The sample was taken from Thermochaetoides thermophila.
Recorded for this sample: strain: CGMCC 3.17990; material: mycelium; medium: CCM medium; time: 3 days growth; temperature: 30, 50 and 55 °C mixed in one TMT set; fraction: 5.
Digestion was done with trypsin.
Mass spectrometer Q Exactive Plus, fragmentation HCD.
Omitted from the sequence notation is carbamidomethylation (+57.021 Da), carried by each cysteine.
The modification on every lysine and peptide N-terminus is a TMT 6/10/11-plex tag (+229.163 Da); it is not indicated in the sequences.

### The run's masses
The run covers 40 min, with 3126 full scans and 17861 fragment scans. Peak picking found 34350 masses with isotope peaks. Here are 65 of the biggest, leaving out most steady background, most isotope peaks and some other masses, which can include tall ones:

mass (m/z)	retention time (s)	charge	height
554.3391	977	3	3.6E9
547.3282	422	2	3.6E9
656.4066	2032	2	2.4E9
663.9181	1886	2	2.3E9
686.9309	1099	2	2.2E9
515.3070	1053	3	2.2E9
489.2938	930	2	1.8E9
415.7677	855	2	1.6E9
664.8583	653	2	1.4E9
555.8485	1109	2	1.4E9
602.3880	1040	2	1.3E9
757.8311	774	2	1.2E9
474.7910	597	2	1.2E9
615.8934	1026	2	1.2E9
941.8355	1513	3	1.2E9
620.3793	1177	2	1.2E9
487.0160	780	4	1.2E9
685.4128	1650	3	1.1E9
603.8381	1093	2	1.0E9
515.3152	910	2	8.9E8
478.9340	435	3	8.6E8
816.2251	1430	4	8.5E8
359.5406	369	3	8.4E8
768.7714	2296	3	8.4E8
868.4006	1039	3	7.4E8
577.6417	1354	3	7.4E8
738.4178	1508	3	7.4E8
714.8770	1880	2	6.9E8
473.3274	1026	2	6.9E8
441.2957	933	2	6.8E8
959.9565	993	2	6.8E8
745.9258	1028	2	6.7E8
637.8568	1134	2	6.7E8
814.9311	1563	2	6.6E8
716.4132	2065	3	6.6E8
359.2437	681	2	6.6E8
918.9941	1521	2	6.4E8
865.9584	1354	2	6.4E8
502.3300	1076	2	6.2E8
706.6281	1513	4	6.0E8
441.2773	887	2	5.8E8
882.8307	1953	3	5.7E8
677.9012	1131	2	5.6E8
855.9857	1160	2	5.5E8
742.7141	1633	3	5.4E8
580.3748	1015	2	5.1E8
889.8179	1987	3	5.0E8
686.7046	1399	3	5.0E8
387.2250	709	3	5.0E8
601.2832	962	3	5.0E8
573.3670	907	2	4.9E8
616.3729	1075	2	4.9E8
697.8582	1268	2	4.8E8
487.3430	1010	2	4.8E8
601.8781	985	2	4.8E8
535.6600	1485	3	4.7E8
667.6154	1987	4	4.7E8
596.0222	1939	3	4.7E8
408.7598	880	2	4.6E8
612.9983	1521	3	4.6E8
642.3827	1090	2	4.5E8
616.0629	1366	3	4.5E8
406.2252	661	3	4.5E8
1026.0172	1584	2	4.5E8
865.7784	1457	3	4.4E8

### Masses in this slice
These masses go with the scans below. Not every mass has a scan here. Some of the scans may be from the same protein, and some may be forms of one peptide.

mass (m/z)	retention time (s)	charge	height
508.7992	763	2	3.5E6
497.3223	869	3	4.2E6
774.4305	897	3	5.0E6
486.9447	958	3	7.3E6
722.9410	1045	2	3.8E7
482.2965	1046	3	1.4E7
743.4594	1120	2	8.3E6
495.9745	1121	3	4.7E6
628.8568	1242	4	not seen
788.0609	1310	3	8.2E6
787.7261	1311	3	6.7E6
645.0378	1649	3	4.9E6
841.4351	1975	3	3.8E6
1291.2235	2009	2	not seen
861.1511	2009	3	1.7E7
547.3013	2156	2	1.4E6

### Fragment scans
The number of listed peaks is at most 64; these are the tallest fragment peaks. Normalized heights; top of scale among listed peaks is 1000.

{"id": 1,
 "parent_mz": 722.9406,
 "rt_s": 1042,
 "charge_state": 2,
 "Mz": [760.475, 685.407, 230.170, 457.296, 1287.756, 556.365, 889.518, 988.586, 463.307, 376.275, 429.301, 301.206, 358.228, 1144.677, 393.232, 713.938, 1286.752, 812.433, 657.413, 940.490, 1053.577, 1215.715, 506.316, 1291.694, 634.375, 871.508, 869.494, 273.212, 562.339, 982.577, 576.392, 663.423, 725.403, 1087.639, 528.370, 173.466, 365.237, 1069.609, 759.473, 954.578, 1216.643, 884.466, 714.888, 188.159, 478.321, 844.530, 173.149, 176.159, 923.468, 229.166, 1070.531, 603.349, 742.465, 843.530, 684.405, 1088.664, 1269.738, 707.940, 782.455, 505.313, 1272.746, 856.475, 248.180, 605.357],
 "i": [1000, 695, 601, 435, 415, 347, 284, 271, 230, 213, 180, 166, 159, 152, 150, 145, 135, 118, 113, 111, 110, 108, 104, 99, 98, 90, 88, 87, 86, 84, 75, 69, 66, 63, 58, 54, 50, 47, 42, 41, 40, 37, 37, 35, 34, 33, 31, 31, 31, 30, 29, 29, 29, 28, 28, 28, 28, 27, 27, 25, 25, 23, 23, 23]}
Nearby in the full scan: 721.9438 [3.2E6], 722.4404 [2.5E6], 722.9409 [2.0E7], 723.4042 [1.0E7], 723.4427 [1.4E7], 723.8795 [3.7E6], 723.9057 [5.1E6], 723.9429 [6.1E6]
Marked peaks:
  760.475 y5
  685.407 b5
  230.170 cleaved tag
  457.296 b3
  556.365 b4
  889.518 y6
  988.586 y7
  463.307 y2
  376.275 y1
  429.301 a3
  301.206 b1
  358.228 b2
  1144.677 y9
  713.938 precursor-H2O^2+
  657.413 a5
  871.508 y6-H2O
  869.494 b7
  273.212 a1
  982.577 b8
  576.392 y3
  663.423 y4
  528.370 a4
  1069.609 b9
  954.578 a8
  742.465 y5-H2O
  782.455 b6
Best match: AGVVEPSISK
Estimated confidence: 0.99
Close rivals: none
Source protein: T-complex protein 1 subunit alpha (CTHT_0036130, G0S7A2, Chaetomium thermophilum)
Another precursor seems to contribute: YIQSYGEK, 2+, precursor 723.40. Ions: b2 506.316, y3 562.339, b3 634.375, y4 725.403, y5 812.433, b5 884.466, y6 940.490, y7 1053.577, b7 1070.531

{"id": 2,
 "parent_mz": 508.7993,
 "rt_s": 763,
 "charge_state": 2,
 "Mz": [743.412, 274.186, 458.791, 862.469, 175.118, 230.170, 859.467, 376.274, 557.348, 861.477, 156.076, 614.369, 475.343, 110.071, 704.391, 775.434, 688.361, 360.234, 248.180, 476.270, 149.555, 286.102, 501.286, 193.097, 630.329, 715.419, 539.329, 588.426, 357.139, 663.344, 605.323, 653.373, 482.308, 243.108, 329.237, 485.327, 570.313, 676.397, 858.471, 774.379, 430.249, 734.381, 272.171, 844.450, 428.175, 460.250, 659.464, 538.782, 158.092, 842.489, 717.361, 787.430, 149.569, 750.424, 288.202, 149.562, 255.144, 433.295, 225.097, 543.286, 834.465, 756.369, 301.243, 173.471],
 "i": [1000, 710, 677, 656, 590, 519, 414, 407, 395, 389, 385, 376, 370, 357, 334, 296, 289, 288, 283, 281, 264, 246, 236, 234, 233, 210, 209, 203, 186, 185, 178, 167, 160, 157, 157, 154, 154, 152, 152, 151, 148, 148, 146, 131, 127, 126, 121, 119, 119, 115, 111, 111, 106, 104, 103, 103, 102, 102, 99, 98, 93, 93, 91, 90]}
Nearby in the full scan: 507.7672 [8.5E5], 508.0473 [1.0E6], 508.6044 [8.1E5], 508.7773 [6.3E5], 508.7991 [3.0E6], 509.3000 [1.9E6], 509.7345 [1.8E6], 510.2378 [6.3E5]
Marked peaks:
  743.412 b5
  274.186 y2
  175.118 y1
  230.170 cleaved tag
  614.369 b4
  688.361 y6
  715.419 a5
  329.237 b1
  485.327 b3
  158.092 y1-NH3
  301.243 a1
Best match: VGVEEVR
Estimated confidence: 0.95
Close rivals: none
Source protein: U3 small nucleolar ribonucleoprotein protein IMP3 (CTHT_0052200, G0SDL4, Chaetomium thermophilum)

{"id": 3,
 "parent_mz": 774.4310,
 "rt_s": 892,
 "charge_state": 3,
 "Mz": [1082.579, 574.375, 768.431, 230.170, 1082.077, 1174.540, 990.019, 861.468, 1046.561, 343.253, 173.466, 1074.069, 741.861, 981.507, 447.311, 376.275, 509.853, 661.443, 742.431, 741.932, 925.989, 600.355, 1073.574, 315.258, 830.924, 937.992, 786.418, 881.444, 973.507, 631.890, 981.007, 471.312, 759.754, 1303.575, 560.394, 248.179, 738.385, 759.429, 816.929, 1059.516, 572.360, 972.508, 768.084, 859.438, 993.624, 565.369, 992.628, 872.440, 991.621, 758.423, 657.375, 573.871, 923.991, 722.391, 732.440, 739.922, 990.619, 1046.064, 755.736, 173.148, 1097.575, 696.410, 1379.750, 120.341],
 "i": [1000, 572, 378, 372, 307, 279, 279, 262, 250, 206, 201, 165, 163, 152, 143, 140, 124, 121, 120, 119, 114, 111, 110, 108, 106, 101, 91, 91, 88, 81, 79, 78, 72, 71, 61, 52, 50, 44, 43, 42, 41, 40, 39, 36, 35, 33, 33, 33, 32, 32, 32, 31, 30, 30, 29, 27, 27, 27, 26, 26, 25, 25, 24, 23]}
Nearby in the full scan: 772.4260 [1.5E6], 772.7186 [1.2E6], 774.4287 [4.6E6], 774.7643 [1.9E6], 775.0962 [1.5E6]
Marked peaks:
  574.375 y6^2+
  768.431 y10^2+
  230.170 cleaved tag
  1174.540 b9
  990.019 y14^2+
  861.468 y12^2+
  343.253 b1
  981.507 y14-NH3^2+
  447.311 y2
  376.275 y1
  509.853 y5^2+
  661.443 y4
  925.989 y13^2+
  600.355 b3
  315.258 a1
  830.924 b11^2+
  937.992 b13^2+
  786.418 b5
  881.444 b12^2+
  973.507 b14^2+
  631.890 y7^2+
  981.007 y14-H2O^2+
  471.312 b2
  1303.575 b10
  560.394 y3
  759.429 y10-H2O^2+
  1059.516 b8
  572.360 a3
  565.369 y6-H2O^2+
  872.440 b12-H2O^2+
  758.423 a5
  657.375 b4
  739.922 y9^2+
  696.410 y8^2+
Best match: IQEGEGSEDEKTIAK
Estimated confidence: 0.99
Close rivals: none
Source protein: T-complex protein 1 subunit alpha (CTHT_0036130, G0S7A2, Chaetomium thermophilum)

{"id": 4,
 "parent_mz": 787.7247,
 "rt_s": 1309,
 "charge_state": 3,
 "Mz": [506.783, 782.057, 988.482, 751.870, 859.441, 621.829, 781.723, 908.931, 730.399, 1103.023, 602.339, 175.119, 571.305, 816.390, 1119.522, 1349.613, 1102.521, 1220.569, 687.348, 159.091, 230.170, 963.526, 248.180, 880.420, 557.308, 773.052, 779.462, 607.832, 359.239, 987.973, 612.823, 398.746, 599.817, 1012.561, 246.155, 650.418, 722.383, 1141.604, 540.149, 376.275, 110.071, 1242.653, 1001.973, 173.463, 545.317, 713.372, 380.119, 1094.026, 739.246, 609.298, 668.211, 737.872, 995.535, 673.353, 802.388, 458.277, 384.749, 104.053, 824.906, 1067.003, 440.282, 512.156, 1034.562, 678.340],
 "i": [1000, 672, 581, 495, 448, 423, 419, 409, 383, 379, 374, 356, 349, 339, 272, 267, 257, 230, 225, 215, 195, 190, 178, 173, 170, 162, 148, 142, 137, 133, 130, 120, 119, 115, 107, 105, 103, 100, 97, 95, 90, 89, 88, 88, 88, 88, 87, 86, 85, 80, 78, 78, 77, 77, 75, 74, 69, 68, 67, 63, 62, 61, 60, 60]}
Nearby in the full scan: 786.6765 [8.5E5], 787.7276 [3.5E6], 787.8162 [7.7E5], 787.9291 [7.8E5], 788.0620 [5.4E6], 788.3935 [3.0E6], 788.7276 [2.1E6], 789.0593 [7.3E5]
Marked peaks:
  506.783 b7^2+
  782.057 precursor-NH3^3+
  988.482 y8
  751.870 b11^2+
  859.441 y7
  621.829 b9^2+
  781.723 precursor-H2O^3+
  908.931 b14^2+
  730.399 y6
  602.339 y5
  175.119 y1
  571.305 b8^2+
  816.390 b12^2+
  1119.522 y9
  1349.613 y11
  1220.569 y10
  687.348 b10^2+
  159.091 immonium W
  230.170 cleaved tag
  880.420 b13^2+
  779.462 b5-NH3
  359.239 y3
  612.823 b9-H2O^2+
  398.746 b5^2+
  1012.561 b7
  246.155 y2
  650.418 b4-NH3
  1141.604 b8
  1242.653 b9
  1001.973 b15^2+
  545.317 y4
  713.372 y6-NH3
  1094.026 b17^2+
  995.535 b7-NH3
  104.053 immonium M
  440.282 b2-NH3
  678.340 b10-H2O^2+
Best match: ARPLETDETMEEQGWLAR
Estimated confidence: 0.99
Close rivals: none
Source protein: Vacuolar protein sorting-associated protein 35 (CTHT_0035730, G0S709, Chaetomium thermophilum)

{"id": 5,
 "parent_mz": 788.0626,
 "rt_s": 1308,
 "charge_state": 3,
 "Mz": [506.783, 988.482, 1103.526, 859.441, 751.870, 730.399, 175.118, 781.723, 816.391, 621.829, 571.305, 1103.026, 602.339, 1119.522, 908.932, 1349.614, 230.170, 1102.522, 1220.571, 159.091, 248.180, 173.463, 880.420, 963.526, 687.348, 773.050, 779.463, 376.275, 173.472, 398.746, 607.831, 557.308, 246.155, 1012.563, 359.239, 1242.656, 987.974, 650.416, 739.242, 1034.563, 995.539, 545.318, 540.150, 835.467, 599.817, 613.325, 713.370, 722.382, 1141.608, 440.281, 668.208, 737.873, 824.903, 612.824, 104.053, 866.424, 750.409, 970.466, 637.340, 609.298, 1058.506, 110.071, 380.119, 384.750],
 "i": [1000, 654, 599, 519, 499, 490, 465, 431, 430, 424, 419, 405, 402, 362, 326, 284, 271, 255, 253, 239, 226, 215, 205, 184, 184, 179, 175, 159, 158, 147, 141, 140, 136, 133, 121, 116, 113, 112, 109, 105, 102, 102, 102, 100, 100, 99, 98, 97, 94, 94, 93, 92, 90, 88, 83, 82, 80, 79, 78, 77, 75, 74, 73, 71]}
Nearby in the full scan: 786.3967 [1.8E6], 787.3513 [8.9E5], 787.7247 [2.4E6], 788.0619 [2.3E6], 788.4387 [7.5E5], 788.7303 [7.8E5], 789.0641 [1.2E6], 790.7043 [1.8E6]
Marked peaks:
  506.783 b7^2+
  988.482 y8
  859.441 y7
  751.870 b11^2+
  730.399 y6
  175.118 y1
  781.723 precursor-H2O^3+
  816.391 b12^2+
  621.829 b9^2+
  571.305 b8^2+
  602.339 y5
  1119.522 y9
  908.932 b14^2+
  1349.614 y11
  230.170 cleaved tag
  1220.571 y10
  159.091 immonium W
  880.420 b13^2+
  687.348 b10^2+
  779.463 b5-NH3
  398.746 b5^2+
  246.155 y2
  1012.563 b7
  359.239 y3
  1242.656 b9
  650.416 b4-NH3
  995.539 b7-NH3
  545.318 y4
  613.325 b9-H2O^2+ iso1
  713.370 y6-NH3
  1141.608 b8
  440.281 b2-NH3
  612.824 b9-H2O^2+
  104.053 immonium M
  970.466 y8-H2O
  1058.506 b16^2+
Best match: ARPLETDETMEEQGWLAR via the M+1 peak
Estimated confidence: 0.99
Close rivals: none
Source protein: Vacuolar protein sorting-associated protein 35 (CTHT_0035730, G0S709, Chaetomium thermophilum)

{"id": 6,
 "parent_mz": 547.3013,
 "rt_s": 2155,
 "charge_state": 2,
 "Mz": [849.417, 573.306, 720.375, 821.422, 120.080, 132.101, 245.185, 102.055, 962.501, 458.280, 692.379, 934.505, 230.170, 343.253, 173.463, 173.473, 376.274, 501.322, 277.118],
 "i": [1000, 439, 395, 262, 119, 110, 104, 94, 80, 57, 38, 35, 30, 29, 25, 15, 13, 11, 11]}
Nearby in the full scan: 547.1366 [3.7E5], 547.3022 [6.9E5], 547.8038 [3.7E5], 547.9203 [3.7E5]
Marked peaks:
  849.417 b5
  573.306 b3
  720.375 b4
  821.422 a5
  120.080 immonium F
  132.101 y1
  245.185 y2
  102.055 immonium E
  962.501 b6
  458.280 b2
  692.379 a4
  934.505 a6
  230.170 cleaved tag
  343.253 b1
  277.118 int. FE
Best match: LDDFELL
Estimated confidence: 0.95
Close rivals: none
Source protein: U3 small nucleolar ribonucleoprotein protein IMP3 (CTHT_0052200, G0SDL4, Chaetomium thermophilum)

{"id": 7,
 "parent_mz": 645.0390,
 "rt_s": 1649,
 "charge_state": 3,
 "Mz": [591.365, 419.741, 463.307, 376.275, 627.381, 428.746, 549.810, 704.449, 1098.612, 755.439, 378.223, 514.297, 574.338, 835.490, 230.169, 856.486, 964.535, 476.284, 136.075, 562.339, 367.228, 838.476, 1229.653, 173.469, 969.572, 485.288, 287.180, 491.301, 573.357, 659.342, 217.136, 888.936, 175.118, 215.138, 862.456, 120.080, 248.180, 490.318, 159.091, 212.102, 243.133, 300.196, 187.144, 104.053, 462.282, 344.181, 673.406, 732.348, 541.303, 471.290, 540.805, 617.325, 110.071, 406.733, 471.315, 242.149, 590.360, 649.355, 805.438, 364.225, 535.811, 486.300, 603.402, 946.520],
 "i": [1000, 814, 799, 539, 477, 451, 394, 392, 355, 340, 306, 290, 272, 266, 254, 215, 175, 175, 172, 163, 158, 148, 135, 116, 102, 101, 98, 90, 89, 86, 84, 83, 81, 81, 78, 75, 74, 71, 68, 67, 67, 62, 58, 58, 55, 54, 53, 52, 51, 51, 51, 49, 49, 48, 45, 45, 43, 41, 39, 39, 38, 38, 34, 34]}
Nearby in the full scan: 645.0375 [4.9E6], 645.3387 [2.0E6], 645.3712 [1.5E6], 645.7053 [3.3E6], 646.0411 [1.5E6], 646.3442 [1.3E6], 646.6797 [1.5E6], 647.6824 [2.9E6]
Marked peaks:
  591.365 y3
  419.741 b5-H2O^2+
  463.307 y2
  376.275 y1
  627.381 b3
  428.746 b5^2+
  549.810 b7^2+
  704.449 y4
  1098.612 b7
  755.439 b4
  378.223 b4^2+
  514.297 b2
  574.338 y3-NH3
  835.490 y5
  230.169 cleaved tag
  856.486 b5
  964.535 y6
  476.284 b6-H2O^2+
  367.228 b1
  838.476 b5-H2O
  1229.653 b8
  969.572 b6
  485.288 b6^2+
  287.180 y3-H2O^2+
  573.357 y3-H2O
  215.138 int. TL
  120.080 immonium F
  243.133 int. LE
  187.144 int. TL-CO
  104.053 immonium M
  344.181 int. TLE
  541.303 b7-H2O^2+ iso1
  540.805 b7-H2O^2+
  110.071 immonium H
  242.149 int. IQ
  486.300 a2
  946.520 y6-H2O
Best match: HFIQTLEMIQSK
Estimated confidence: 0.99
Close rivals: none
Source protein: Vacuolar protein sorting-associated protein 35 (CTHT_0035730, G0S709, Chaetomium thermophilum)

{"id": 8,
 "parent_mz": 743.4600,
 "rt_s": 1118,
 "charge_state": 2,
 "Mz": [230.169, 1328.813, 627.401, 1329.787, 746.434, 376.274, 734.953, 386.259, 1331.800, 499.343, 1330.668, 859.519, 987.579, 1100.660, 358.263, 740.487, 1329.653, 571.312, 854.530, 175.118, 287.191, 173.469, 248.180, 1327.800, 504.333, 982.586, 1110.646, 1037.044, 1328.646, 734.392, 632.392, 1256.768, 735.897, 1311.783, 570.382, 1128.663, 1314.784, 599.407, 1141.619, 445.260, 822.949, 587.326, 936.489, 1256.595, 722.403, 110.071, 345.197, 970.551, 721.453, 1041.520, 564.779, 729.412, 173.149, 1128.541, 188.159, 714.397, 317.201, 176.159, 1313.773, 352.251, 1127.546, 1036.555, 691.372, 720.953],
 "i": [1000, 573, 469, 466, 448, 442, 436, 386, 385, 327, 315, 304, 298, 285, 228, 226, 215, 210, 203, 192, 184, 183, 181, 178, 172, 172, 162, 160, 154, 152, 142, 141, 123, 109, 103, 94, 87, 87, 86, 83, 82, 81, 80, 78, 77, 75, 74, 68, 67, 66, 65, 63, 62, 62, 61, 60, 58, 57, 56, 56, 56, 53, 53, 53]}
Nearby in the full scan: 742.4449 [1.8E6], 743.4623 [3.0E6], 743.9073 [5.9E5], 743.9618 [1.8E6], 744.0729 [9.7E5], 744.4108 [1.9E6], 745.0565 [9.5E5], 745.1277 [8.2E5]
Marked peaks:
  230.169 cleaved tag
  627.401 b4
  746.434 y4
  376.274 y1
  734.953 precursor-NH3^2+
  386.259 b2
  499.343 b3
  859.519 y5
  987.579 y6
  1100.660 y7
  358.263 a2
  740.487 b5
  854.530 b6
  287.191 b1
  504.333 y2
  982.586 b7
  1110.646 b8
  632.392 y3
  599.407 a4
  970.551 y6-NH3
  729.412 y4-NH3
Best match: GVLQLNQQK
Estimated confidence: 0.99
Close rivals: none
Source protein: Putative phosphoinositide binding protein (CTHT_0022160, G0S411, Chaetomium thermophilum)

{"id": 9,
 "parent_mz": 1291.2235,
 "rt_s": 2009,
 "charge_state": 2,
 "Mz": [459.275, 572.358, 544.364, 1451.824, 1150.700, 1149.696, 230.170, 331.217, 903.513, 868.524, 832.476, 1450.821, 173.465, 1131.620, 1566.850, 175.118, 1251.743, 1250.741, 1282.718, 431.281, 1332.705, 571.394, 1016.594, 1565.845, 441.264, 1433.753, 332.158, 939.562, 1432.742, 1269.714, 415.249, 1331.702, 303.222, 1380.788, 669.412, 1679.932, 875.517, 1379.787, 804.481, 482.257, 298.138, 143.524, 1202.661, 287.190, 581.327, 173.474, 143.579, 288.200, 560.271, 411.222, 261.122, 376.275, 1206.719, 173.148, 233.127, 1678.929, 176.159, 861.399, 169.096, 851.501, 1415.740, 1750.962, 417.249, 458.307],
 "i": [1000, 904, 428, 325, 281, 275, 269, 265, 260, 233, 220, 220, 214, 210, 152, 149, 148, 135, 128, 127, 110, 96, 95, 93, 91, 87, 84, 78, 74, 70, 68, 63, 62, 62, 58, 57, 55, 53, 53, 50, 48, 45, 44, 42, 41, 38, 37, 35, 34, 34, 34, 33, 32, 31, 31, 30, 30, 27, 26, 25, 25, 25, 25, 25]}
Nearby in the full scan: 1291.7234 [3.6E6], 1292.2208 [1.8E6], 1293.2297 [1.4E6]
Marked peaks:
  459.275 b2
  572.358 b3
  544.364 a3
  1451.824 y14 iso1
  1150.700 y11 iso1
  1149.696 y11
  230.170 cleaved tag
  331.217 b1
  903.513 b6
  868.524 y8
  832.476 b5
  1450.821 y14
  1131.620 b8
  1566.850 y15 iso1
  175.118 y1
  1251.743 y12 iso1
  1250.741 y12
  1282.718 precursor-NH3^2+
  431.281 a2
  571.394 y5
  1016.594 b7
  1565.845 y15
  441.264 b2-H2O
  1433.753 b11 iso1
  332.158 int. PYA
  939.562 y9
  1432.742 b11
  1331.702 b10
  303.222 a1
  1380.788 y13 iso1
  669.412 b4
  1679.932 y16 iso1
  875.517 a6
  1379.787 y13
  804.481 a5
  482.257 int. PAELA
  298.138 int. PAE
  1202.661 b9
  581.327 int. PAELAV
  288.200 y2
  560.271 int. PYAID
  411.222 int. PAEL
  261.122 int. PY
  233.127 int. PY-CO
  1678.929 y16
  169.096 int. AP
  851.501 y8-NH3
  458.307 y4
Best match: TQLPYAIDAETPLAPAELAVLR
Estimated confidence: 0.99
Close rivals: none
Source protein: Mitochondrial fission 1 protein (CTHT_0030000, G0S8I4, Chaetomium thermophilum)

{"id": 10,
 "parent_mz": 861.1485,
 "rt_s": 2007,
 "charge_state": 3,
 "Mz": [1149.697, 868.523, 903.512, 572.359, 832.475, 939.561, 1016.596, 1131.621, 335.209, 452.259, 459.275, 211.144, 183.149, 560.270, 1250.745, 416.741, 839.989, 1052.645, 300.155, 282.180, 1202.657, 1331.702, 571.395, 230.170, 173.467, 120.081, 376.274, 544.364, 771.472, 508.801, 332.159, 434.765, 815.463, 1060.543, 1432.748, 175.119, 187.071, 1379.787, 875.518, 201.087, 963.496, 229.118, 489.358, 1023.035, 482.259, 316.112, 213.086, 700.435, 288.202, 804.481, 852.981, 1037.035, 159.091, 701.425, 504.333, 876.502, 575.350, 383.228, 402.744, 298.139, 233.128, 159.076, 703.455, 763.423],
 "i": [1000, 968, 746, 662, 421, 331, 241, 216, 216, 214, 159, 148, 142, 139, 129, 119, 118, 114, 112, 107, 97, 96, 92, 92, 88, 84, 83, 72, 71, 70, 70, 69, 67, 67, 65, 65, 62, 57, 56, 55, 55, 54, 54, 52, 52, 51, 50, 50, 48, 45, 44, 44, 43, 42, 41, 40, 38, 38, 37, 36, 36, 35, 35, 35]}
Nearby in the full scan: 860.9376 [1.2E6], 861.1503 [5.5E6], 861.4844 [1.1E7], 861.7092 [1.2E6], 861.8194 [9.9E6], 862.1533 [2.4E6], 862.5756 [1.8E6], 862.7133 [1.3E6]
The same neutral mass as scan 9, at another charge and at about the same time. Shared peaks include that scan's y1, y2, y5, y8, y9, y11, y12 and y13.
Marked peaks:
  1149.697 y11
  868.523 y8
  903.512 b6
  572.359 b3
  832.475 b5
  939.561 y9
  1016.596 b7
  1131.621 b8
  459.275 b2
  211.144 int. LP
  183.149 int. LP-CO
  560.270 int. PYAID
  1250.745 y12
  1052.645 y10
  300.155 int. AID
  282.180 int. PLA
  1202.657 b9
  1331.702 b10
  571.395 y5
  230.170 cleaved tag
  544.364 a3
  771.472 y7
  332.159 int. PYA
  434.765 y8^2+
  1432.748 b11
  175.119 y1
  187.071 int. DA
  1379.787 y13
  875.518 a6
  201.087 int. AE
  229.118 int. ID
  482.259 int. PAELA
  316.112 int. DAE
  700.435 y6
  288.202 y2
  804.481 a5
  575.350 y11^2+
  383.228 int. TPLA
  298.139 int. PAE
  159.076 int. DA-CO
Best match: TQLPYAIDAETPLAPAELAVLR
Estimated confidence: 0.99
Close rivals: none
Source protein: Mitochondrial fission 1 protein (CTHT_0030000, G0S8I4, Chaetomium thermophilum)

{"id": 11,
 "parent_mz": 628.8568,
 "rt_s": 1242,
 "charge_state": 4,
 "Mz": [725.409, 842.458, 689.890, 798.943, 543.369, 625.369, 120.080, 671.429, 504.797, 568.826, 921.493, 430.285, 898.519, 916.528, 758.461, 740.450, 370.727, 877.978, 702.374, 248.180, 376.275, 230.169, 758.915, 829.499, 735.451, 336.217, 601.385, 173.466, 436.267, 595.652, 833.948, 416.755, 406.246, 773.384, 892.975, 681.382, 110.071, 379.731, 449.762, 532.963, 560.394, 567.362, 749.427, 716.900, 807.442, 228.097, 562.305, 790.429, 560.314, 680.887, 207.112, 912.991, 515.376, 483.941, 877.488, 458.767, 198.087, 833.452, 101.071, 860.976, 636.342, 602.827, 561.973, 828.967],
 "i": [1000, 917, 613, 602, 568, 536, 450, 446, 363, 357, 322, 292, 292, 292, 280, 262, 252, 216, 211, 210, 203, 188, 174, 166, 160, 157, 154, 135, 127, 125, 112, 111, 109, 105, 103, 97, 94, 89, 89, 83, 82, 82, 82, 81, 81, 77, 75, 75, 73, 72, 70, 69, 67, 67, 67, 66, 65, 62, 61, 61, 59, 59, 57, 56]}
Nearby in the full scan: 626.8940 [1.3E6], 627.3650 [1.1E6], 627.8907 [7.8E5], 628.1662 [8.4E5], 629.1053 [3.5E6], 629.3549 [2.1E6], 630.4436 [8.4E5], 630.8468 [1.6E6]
Marked peaks:
  725.409 y10^2+
  842.458 y12^2+
  689.890 y9^2+
  798.943 y11^2+
  543.369 b3
  625.369 y8^2+
  120.080 immonium F
  671.429 b4
  504.797 y6^2+
  568.826 y7^2+
  921.493 y14^2+
  430.285 b2
  898.519 b7-H2O
  916.528 b7
  758.461 b5
  740.450 b5-H2O
  877.978 y13^2+
  376.275 y1
  230.169 cleaved tag
  829.499 b6
  601.385 y3
  436.267 y5^2+
  833.948 y12-NH3^2+
  681.382 y9-NH3^2+
  110.071 immonium H
  532.963 y11^3+
  716.900 y10-NH3^2+
  562.305 y12^3+ iso1
  790.429 y11-NH3^2+
  560.314 y7-NH3^2+
  680.887 y9-H2O^2+
  515.376 a3
  483.941 y10^3+
  833.452 y12-H2O^2+
  101.071 immonium Q
  561.973 y12^3+
Best match: LSIQSASFAELQHNRPQK
Estimated confidence: 0.99
Close rivals: none
Source protein: Mitochondrial thiamine pyrophosphate carrier 1 (CTHT_0045240, G0S9B6, Chaetomium thermophilum)

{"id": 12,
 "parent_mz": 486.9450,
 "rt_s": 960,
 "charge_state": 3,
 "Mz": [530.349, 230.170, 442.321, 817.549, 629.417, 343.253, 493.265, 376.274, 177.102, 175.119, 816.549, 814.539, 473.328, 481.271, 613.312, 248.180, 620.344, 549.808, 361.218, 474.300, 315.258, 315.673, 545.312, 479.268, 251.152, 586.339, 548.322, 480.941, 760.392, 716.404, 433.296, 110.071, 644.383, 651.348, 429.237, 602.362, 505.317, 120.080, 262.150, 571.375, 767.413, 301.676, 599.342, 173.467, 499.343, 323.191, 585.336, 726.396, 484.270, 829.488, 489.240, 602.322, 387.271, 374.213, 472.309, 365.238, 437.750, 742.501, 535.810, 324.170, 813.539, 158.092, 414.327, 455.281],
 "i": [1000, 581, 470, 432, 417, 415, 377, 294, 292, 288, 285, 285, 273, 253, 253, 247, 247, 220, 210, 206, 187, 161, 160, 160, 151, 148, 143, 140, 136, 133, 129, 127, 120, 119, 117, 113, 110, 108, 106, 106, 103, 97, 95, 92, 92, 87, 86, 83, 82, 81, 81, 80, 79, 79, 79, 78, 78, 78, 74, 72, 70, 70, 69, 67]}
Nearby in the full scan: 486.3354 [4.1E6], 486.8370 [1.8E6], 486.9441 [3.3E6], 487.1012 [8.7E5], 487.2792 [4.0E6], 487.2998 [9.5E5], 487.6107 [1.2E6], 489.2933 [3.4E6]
Marked peaks:
  230.170 cleaved tag
  493.265 b6^2+
  175.119 y1
  481.271 precursor-NH3^3+
  613.312 b3-NH3
  549.808 b7^2+
  361.218 y3
  474.300 y4
  315.673 b3^2+
  251.152 b2^2+
  480.941 precursor-H2O^3+
  716.404 y6
  429.237 b5^2+
  602.362 y5
  262.150 y2
  599.342 b8^2+
  585.336 y5-NH3
  726.396 b4-NH3
  484.270 b2-NH3
  829.488 y7
  158.092 y1-NH3
Best match: RDELNQLVSR
Estimated confidence: 0.99
Close rivals: none
Source protein: Putative phosphoinositide binding protein (CTHT_0022160, G0S411, Chaetomium thermophilum)

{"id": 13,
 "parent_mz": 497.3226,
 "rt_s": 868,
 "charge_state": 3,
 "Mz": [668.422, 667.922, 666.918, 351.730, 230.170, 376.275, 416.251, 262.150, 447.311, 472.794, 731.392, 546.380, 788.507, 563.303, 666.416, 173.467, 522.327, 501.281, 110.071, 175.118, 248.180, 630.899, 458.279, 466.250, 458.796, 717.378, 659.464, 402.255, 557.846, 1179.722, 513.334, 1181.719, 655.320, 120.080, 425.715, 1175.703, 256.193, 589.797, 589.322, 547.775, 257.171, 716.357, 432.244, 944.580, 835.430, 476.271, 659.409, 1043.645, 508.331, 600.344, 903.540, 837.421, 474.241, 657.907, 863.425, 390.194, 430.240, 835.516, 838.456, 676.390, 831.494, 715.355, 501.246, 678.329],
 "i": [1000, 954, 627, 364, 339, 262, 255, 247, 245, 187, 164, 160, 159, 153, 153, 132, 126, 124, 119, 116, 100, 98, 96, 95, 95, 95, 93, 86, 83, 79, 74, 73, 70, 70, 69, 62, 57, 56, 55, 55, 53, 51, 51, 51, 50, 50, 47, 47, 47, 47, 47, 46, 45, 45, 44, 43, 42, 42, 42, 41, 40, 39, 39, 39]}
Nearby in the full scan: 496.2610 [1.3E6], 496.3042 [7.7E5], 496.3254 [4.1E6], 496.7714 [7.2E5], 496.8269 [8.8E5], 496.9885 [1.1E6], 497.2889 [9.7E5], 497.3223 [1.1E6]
Marked peaks:
  351.730 b2^2+
  230.170 cleaved tag
  376.275 y1
  416.251 b3^2+
  447.311 y2
  472.794 b4^2+
  546.380 y3
  788.507 y5
  522.327 b5^2+
  659.464 y4
  557.846 b6^2+
  944.580 b4
  1043.645 b5
  903.540 y6
  831.494 b3
Best match: KDELVAK
Estimated confidence: 0.99
Close rivals: none
Source protein: Uncharacterized protein (CTHT_0067380, G0SGS4, Chaetomium thermophilum)

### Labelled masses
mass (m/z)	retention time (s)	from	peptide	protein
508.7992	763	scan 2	VGVEEVR	U3 small nucleolar ribonucleoprotein protein IMP3 (G0SDL4)
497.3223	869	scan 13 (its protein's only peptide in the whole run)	KDELVAK	Uncharacterized protein (G0SGS4) (rests on one peptide)
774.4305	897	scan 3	IQEGEGSEDEKTIAK	T-complex protein 1 subunit alpha (G0S7A2)
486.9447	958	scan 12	RDELNQLVSR	Putative phosphoinositide binding protein (G0S411)
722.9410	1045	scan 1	AGVVEPSISK	T-complex protein 1 subunit alpha (G0S7A2)
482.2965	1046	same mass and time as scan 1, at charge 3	AGVVEPSISK	T-complex protein 1 subunit alpha (G0S7A2)
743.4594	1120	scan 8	GVLQLNQQK	Putative phosphoinositide binding protein (G0S411)
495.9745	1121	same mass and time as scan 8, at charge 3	GVLQLNQQK	Putative phosphoinositide binding protein (G0S411)
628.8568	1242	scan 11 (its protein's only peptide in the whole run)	LSIQSASFAELQHNRPQK	Mitochondrial thiamine pyrophosphate carrier 1 (G0S9B6) (rests on one peptide)
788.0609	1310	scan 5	ARPLETDETMEEQGWLAR via the M+1 peak	Vacuolar protein sorting-associated protein 35 (G0S709)
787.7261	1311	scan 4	ARPLETDETMEEQGWLAR	Vacuolar protein sorting-associated protein 35 (G0S709)
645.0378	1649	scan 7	HFIQTLEMIQSK	Vacuolar protein sorting-associated protein 35 (G0S709)
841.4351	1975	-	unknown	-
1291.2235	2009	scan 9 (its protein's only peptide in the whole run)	TQLPYAIDAETPLAPAELAVLR	Mitochondrial fission 1 protein (G0S8I4) (rests on one peptide)
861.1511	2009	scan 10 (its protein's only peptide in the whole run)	TQLPYAIDAETPLAPAELAVLR	Mitochondrial fission 1 protein (G0S8I4) (rests on one peptide)
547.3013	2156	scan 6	LDDFELL	U3 small nucleolar ribonucleoprotein protein IMP3 (G0SDL4)

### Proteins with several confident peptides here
- Scans 1 and 3: 2 peptides of T-complex protein 1 subunit alpha (CTHT_0036130, G0S7A2, Chaetomium thermophilum). These scans cover residues 485-499 and 521-530 of its 566 residues.
- Scans 2 and 6: 2 peptides of U3 small nucleolar ribonucleoprotein protein IMP3 (CTHT_0052200, G0SDL4, Chaetomium thermophilum). These scans cover residues 138-144 and 177-183 of its 183 residues.
- Scans 4, 5 and 7: 2 peptides of Vacuolar protein sorting-associated protein 35 (CTHT_0035730, G0S709, Chaetomium thermophilum). These scans cover residues 550-567 and 848-859 of its 869 residues.
- Scans 8 and 12: 2 peptides of Putative phosphoinositide binding protein (CTHT_0022160, G0S411, Chaetomium thermophilum). These scans cover residues 243-252 and 300-308 of its 371 residues.